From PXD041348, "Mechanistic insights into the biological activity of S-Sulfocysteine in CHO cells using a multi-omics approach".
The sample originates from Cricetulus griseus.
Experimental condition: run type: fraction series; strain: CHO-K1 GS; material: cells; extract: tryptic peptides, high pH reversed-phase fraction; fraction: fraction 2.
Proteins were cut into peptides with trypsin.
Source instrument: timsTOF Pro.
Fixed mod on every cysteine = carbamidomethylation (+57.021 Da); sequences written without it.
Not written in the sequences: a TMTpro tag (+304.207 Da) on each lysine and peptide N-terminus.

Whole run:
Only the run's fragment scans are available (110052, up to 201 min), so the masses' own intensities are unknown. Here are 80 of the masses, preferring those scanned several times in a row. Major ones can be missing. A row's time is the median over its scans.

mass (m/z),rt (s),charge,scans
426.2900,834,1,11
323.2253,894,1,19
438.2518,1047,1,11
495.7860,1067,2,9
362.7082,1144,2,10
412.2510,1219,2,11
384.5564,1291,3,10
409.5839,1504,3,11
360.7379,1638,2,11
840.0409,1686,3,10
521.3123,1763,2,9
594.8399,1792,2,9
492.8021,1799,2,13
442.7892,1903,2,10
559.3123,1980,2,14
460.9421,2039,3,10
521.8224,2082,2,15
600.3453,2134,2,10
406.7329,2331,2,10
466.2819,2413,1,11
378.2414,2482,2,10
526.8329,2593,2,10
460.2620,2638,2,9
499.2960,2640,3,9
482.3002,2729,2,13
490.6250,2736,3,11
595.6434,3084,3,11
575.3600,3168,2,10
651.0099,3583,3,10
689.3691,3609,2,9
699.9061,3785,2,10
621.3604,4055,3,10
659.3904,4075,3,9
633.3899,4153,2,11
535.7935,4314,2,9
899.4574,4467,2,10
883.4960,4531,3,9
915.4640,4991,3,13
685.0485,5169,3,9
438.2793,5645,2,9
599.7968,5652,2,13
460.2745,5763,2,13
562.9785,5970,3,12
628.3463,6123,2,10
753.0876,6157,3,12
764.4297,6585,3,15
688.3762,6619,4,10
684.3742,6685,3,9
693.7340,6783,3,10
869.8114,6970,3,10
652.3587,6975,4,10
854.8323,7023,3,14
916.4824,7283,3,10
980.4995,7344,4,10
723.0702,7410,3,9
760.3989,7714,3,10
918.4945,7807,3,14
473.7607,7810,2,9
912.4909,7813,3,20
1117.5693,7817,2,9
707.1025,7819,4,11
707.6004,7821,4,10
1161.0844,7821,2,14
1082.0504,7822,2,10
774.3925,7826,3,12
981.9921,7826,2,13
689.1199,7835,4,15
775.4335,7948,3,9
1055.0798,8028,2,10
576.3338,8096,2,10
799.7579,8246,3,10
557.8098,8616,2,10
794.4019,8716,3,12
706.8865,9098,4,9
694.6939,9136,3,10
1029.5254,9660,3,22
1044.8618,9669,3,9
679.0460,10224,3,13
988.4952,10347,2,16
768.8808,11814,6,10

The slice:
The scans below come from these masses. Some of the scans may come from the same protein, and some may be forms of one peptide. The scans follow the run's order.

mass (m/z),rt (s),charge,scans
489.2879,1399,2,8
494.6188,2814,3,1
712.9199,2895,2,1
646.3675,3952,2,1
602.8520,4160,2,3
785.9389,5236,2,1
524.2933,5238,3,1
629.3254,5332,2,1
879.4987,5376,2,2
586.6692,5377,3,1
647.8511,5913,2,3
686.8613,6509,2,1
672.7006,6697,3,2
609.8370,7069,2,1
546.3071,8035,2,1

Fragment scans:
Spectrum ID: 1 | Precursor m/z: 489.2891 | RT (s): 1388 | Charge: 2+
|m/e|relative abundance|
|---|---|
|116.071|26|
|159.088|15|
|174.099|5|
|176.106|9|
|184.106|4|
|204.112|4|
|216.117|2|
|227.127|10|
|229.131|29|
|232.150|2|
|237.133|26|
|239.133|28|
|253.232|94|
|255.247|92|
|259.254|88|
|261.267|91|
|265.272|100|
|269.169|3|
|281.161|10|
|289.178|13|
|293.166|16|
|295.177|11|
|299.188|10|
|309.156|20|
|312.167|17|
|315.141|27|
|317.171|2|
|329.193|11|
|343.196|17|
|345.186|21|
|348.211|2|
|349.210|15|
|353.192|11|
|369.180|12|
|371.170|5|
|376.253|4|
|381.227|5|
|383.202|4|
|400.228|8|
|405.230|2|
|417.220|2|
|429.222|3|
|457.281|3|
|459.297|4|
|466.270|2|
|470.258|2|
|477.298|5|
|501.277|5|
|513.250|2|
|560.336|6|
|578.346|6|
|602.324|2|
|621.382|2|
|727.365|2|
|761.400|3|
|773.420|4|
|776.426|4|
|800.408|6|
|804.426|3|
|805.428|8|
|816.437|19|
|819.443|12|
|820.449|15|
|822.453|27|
Putative IDs:
1. ATTAPGR [0.90]
Peak labels:
y3	329.193
y4	400.228
y5	501.277
y6	602.324
b1	376.253
b2	477.298
b3	578.346
y3-NH3	312.167
y4-NH3	383.202
b3-H2O	560.336

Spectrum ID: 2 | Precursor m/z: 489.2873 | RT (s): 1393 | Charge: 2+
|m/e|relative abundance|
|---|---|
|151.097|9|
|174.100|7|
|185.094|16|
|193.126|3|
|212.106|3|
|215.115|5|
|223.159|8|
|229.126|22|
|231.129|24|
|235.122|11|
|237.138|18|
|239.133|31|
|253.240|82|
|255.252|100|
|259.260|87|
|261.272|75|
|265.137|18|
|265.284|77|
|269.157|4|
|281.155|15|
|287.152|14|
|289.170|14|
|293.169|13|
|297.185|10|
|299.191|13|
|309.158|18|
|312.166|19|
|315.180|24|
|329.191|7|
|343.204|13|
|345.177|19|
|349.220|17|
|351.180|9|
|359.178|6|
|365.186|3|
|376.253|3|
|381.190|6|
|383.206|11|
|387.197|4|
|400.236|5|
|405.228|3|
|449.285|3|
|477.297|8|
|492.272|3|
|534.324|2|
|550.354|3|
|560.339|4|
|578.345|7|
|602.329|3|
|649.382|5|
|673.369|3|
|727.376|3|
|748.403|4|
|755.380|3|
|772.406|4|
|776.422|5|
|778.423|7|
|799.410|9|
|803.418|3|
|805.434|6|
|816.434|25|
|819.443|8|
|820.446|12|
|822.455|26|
Same precursor as scan 1 and at about the same time. Shared peaks include that scan's b1, b2, b3, y3, y4 and y6.
Putative IDs:
1. ATTAPGR [0.90]
Peak labels:
y3	329.191
y4	400.236
y6	602.329
b1	376.253
b2	477.297
b3	578.345
b4	649.382
y2-NH3	215.115
y3-NH3	312.166
y4-NH3	383.206
b3-H2O	560.339
a3	550.354

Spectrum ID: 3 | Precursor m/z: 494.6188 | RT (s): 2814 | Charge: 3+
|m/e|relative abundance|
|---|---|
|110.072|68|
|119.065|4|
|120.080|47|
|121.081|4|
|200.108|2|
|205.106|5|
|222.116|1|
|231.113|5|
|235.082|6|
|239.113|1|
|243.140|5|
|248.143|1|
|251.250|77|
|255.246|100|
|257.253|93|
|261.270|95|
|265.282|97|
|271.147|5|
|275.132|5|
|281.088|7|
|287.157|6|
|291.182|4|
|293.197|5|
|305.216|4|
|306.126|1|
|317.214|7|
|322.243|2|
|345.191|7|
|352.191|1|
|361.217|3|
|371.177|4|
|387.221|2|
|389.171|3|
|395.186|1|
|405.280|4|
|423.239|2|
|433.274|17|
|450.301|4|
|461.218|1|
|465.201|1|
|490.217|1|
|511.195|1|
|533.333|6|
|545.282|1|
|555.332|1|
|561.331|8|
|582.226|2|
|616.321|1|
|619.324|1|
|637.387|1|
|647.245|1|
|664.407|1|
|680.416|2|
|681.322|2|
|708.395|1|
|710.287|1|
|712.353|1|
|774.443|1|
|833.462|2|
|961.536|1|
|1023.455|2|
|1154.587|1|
Putative IDs:
1. QQFHDAK [0.90]
Peak labels:
y3	637.387
y4	774.443
b1	433.274
b2	561.331
b3	708.395
b4^2+	423.239
a1	405.280
a2	533.333
a3	680.416
H immonium	110.072
F immonium	120.080
intact tag	305.216

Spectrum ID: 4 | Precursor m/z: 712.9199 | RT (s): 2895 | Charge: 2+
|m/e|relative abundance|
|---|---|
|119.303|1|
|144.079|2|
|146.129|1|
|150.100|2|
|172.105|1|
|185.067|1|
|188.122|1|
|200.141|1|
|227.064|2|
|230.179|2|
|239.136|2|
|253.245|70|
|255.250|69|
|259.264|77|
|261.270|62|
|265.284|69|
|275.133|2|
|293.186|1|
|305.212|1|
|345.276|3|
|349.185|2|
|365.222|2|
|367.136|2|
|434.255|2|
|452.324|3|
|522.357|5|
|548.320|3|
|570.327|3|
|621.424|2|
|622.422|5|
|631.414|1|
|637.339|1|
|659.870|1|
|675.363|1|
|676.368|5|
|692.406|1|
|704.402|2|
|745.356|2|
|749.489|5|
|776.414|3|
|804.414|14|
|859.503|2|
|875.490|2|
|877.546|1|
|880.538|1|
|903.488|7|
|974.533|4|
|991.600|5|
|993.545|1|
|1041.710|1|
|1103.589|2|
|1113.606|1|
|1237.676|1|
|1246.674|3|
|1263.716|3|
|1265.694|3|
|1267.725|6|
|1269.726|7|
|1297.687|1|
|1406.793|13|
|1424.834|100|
Putative IDs:
1. ENQQVAK [0.90]
Peak labels:
y2	522.357
y3	621.424
y4	749.489
y5	877.546
y6	991.600
b1	434.255
b3	676.368
b4	804.414
b5	903.488
b6	974.533
a5	875.490
precursor-NH3^2+	704.402
precursor	1424.834

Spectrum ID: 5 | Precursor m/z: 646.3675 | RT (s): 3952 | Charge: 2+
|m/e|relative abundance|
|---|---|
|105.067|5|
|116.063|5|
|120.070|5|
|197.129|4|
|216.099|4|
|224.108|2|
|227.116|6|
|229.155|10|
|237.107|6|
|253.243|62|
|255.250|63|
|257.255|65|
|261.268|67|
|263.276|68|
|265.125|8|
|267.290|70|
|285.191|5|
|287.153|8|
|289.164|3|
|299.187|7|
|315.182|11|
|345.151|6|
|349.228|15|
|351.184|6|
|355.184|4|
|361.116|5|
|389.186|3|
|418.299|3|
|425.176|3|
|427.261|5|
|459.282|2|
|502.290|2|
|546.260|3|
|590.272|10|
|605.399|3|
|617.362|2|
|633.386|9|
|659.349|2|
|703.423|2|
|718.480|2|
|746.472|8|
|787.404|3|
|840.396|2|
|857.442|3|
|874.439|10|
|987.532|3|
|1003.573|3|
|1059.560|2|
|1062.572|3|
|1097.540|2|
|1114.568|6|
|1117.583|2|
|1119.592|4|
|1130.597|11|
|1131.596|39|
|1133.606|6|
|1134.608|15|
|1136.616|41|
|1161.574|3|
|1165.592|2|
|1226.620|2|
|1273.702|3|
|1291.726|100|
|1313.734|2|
Putative IDs:
1. LSQLQENR [0.90]
Peak labels:
y2	289.164
y4	546.260
y5	659.349
y6	787.404
y7	874.439
b1	418.299
b3	633.386
b4	746.472
b6	1003.573
y4-NH3^2+	265.125
a3	605.399
a4	718.480
precursor	1291.726

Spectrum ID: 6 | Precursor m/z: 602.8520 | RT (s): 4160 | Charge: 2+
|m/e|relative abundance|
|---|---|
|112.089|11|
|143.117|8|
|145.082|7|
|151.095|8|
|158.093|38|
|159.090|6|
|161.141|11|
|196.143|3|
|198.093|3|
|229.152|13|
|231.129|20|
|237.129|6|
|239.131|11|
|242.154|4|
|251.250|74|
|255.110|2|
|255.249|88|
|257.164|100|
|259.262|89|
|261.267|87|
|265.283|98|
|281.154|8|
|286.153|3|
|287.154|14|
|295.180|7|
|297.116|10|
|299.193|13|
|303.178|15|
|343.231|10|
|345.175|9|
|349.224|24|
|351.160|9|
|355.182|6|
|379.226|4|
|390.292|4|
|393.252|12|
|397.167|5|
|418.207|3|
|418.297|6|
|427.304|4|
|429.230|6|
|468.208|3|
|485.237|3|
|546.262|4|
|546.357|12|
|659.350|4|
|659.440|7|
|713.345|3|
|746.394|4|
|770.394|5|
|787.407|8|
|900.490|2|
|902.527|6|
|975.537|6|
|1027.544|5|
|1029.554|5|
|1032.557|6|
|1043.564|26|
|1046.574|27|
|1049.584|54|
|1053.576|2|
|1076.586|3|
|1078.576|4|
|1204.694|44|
Putative IDs:
1. IQLQDAGR [0.90]
Peak labels:
y3	303.178
y4	418.207
y5	546.262
y6	659.350
y7	787.407
b1	418.297
b2	546.357
b3	659.440
b5	902.527
y1-NH3	158.093
y3-NH3	286.153
precursor	1204.694

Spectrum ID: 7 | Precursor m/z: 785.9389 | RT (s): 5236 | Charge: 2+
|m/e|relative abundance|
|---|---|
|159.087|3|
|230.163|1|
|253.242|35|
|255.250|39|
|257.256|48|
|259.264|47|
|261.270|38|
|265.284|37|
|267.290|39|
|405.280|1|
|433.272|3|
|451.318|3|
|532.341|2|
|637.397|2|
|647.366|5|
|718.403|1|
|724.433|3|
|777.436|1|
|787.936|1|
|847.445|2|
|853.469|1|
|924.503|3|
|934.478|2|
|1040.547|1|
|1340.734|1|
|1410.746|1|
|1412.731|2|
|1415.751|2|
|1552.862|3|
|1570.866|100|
Putative IDs:
1. QVDAESWK [0.90]
Peak labels:
y1	451.318
y2	637.397
y3	724.433
y4	853.469
y5	924.503
b1	433.272
b2	532.341
b3	647.366
b4	718.403
b5	847.445
b6	934.478
a1	405.280
precursor	1570.866

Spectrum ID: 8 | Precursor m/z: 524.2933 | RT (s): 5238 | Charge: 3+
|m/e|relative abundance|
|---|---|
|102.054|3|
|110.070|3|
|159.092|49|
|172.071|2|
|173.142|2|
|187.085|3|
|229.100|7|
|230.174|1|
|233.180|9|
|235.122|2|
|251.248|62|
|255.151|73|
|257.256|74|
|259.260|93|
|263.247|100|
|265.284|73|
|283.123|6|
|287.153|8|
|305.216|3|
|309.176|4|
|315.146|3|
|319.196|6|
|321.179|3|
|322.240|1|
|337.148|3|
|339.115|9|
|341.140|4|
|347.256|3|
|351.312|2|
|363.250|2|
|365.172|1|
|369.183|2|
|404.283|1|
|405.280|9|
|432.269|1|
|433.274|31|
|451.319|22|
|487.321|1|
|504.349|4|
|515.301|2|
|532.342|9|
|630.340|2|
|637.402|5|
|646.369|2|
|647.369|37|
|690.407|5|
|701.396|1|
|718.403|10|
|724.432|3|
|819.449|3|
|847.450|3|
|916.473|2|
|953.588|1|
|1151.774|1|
The same neutral mass as scan 7, at another charge and at about the same time. Recurring here: that scan's b1, b2, b3, b4, b5, y1, y2 and y3.
Putative IDs:
1. QVDAESWK [0.99]
Peak labels:
y1	451.319
y2	637.402
y3	724.432
b1	433.274
b2	532.342
b3	647.369
b4	718.403
b5	847.450
b3-NH3	630.340
b6-H2O	916.473
a1	405.280
a2	504.349
a4	690.407
a5	819.449
E immonium	102.054
W immonium	159.092
intact tag	305.216

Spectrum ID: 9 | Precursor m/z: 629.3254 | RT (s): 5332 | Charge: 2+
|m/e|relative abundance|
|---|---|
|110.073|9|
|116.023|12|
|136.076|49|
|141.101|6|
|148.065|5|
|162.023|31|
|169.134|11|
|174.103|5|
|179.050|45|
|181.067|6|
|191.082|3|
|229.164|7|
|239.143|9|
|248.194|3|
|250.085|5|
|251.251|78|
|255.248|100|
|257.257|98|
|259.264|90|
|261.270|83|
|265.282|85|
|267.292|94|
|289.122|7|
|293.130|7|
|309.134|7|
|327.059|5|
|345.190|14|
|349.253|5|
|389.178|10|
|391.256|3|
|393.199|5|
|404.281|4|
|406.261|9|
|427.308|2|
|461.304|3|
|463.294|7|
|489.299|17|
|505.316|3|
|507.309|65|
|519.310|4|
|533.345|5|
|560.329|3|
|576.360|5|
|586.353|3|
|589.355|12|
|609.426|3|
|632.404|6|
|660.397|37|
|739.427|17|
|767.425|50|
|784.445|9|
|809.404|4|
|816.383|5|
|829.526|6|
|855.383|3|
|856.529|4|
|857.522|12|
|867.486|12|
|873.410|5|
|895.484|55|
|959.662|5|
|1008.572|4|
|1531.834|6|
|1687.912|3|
Putative IDs:
1. TTPYQIAC [0.99]
Peak labels:
y1	179.050
y2	250.085
b1	406.261
b2	507.309
b4	767.425
b5	895.484
b6	1008.572
b2-H2O	489.299
b3-H2O	586.353
a4	739.427
a5	867.486
Y immonium	136.076

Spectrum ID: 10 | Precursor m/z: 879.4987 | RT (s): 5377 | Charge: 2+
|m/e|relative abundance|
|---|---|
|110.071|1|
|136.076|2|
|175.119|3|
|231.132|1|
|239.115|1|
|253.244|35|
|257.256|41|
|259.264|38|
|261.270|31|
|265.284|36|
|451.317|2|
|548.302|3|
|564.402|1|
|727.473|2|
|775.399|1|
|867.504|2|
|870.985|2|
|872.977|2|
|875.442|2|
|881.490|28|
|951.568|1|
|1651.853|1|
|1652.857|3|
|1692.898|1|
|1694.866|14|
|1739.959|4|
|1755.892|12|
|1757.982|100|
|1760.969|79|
Putative IDs:
1. ENPETGVYIK [0.90]
Peak labels:
y1	451.317
y2	564.402
y3	727.473
b2	548.302
b5	875.442
precursor-NH3^2+	870.985
precursor	1757.982
Y immonium	136.076

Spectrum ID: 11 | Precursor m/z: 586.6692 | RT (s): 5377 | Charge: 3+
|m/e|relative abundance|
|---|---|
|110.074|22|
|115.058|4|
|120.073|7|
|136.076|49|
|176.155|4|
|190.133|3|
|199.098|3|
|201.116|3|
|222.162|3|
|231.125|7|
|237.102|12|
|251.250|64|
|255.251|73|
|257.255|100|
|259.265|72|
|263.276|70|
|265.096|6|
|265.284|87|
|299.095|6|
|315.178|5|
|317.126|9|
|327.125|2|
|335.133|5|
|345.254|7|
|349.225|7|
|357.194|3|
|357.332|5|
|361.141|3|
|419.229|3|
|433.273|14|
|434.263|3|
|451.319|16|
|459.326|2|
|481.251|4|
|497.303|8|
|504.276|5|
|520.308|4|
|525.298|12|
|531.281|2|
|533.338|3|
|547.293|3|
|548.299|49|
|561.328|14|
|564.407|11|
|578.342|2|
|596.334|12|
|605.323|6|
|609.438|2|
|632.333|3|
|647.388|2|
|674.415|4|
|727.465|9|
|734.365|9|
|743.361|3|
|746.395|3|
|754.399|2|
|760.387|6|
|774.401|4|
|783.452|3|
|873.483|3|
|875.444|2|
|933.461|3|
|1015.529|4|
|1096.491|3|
The same neutral mass as scan 10, in a different charge state and at about the same time. The peaks in common include that scan's b2, b5, y1, y2 and y3.
Putative IDs:
1. ENPETGVYIK [0.99]
Peak labels:
y1	451.319
y2	564.407
y3	727.465
b1	434.263
b2	548.299
b4	774.401
b5	875.444
b2-NH3	531.281
a2	520.308
Y immonium	136.076

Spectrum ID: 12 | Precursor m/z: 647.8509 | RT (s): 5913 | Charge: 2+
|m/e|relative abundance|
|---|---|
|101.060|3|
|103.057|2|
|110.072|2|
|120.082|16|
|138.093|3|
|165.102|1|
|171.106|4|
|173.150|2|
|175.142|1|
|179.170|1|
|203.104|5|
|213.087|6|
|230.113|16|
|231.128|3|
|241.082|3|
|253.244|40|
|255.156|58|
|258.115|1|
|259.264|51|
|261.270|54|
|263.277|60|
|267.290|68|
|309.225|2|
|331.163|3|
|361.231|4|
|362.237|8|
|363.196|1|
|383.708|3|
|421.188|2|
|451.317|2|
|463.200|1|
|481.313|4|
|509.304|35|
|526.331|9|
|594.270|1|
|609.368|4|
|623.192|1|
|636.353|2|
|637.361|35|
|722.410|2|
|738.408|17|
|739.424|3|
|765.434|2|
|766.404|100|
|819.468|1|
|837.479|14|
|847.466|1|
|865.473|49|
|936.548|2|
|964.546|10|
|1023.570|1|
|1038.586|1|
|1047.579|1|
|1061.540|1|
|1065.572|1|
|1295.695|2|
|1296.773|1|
Putative IDs:
1. GFQEVVTPN [0.99]
Peak labels:
y2	230.113
y3	331.163
b1	362.237
b2	509.304
b3	637.361
b4	766.404
b5	865.473
b6	964.546
y2-NH3	213.087
b5-H2O	847.466
b7-H2O	1047.579
a2	481.313
a3	609.368
a4	738.408
a5	837.479
a6	936.548
F immonium	120.082

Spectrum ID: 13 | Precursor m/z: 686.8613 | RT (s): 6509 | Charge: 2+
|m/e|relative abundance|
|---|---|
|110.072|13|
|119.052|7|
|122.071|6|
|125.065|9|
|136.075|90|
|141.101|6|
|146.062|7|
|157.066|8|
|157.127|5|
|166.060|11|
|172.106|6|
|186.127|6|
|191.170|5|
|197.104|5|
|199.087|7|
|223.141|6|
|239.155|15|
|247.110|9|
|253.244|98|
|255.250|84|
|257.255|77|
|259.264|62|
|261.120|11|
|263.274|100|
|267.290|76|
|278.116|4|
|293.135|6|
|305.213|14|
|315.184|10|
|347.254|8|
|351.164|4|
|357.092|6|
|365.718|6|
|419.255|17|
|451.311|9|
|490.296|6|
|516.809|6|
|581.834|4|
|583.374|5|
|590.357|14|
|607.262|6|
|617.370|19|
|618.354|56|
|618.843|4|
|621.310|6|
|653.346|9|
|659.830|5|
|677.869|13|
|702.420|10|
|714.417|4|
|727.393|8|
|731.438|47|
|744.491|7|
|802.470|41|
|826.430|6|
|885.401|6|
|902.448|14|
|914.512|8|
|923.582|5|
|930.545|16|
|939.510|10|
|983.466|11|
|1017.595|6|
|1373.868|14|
Putative IDs:
1. NAQLAQYNF [0.98]
Peak labels:
b1	419.255
b2	490.296
b3	618.354
b4	731.438
b5	802.470
b6	930.545
b4-NH3	714.417
a3	590.357
precursor-H2O^2+	677.869
Y immonium	136.075
intact tag	305.213

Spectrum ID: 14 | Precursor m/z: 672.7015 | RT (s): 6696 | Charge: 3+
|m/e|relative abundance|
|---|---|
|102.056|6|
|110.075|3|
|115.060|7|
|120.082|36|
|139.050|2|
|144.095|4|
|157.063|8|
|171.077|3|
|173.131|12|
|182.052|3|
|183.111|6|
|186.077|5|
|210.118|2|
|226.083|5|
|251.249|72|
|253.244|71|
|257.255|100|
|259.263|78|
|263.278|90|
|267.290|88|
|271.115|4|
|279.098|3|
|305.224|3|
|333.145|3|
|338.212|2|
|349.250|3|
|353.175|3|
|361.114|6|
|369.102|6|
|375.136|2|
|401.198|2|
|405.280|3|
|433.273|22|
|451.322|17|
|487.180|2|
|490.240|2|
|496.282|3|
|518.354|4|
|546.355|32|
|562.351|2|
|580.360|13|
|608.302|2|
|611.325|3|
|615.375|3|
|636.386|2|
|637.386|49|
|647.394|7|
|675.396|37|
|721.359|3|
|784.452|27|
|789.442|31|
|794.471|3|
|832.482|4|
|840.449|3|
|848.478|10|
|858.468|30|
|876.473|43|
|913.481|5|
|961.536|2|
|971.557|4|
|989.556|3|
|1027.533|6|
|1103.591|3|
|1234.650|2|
Putative IDs:
1. QLENSLNEFGEK [0.99]
Peak labels:
y1	451.322
y2	580.360
y3	637.386
y4	784.452
y5	913.481
y6	1027.533
b1	433.273
b2	546.355
b3	675.396
b4	789.442
b5	876.473
b6	989.556
b7	1103.591
y2-H2O	562.351
b5-H2O	858.468
b6-H2O	971.557
a1	405.280
a2	518.354
a3	647.394
a5	848.478
E immonium	102.056
F immonium	120.082

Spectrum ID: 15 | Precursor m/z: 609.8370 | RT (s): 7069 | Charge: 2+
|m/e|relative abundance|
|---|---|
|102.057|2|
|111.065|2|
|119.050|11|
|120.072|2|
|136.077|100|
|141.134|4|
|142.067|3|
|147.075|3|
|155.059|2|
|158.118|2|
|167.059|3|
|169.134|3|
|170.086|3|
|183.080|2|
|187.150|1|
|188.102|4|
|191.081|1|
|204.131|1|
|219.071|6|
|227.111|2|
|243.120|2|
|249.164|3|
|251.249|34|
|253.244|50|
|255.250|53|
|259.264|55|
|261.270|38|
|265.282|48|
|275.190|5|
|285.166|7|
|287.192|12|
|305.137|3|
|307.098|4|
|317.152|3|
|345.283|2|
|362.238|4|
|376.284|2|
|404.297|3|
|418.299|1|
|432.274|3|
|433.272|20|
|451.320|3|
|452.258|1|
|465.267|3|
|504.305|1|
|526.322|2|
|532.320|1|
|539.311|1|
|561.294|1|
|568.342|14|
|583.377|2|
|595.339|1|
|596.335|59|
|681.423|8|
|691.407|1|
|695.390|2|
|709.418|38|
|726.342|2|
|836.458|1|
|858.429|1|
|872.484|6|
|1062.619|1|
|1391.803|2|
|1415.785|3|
Putative IDs:
1. GAYIYNTL [0.90]
Peak labels:
b1	362.238
b2	433.272
b3	596.335
b4	709.418
b5	872.484
b4-H2O	691.407
a3	568.342
a4	681.423
Y immonium	136.077

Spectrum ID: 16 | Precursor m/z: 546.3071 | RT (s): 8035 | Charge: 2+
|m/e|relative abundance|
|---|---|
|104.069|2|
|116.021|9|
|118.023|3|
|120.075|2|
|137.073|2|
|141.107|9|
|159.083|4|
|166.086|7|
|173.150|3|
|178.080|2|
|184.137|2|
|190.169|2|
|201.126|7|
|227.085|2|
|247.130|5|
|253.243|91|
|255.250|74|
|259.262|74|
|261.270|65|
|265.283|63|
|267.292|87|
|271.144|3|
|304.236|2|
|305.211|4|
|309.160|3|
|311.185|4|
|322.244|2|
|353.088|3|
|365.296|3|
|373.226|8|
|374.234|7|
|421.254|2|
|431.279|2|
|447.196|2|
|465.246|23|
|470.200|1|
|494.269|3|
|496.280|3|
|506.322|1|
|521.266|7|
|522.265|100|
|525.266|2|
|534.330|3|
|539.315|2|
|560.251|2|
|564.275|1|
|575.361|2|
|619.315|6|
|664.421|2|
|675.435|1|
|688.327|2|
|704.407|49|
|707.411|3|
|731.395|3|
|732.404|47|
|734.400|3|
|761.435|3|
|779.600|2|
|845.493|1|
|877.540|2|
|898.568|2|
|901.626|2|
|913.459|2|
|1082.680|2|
Putative IDs:
1. CGPLIDL [0.90]
Peak labels:
y2	247.130
b1	465.246
b2	522.265
b3	619.315
b4	732.404
b5	845.493
a2	494.269
a4	704.407

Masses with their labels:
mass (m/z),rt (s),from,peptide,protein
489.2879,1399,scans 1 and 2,ATTAPGR,HMGA1
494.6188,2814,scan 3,QQFHDAK,Tars1
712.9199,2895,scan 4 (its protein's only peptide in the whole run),ENQQVAK,Rangrf (rests on one peptide)
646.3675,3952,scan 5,LSQLQENR,Eps15l1
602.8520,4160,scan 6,IQLQDAGR,Slc25a22
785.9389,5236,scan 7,QVDAESWK,Tars1
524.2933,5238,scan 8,QVDAESWK,Tars1
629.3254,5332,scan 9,TTPYQIAC,Tars1
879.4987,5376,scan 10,ENPETGVYIK,Kif3c
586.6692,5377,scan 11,ENPETGVYIK,Kif3c
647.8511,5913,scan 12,GFQEVVTPN,Tars1
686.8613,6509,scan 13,NAQLAQYNF,Tars1
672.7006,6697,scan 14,QLENSLNEFGEK,Tars1
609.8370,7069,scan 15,GAYIYNTL,Tars1
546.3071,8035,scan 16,CGPLIDL,Tars1

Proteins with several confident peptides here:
- Scans 3, 7, 8, 9, 12, 13, 14, 15 and 16: 8 peptides of threonine--tRNA ligase (Tars1, G3HIQ0). These scans cover residues 91-106, 253-259, 348-355, 367-375, 517-528, 638-644 and 663-671 of its 722 residues.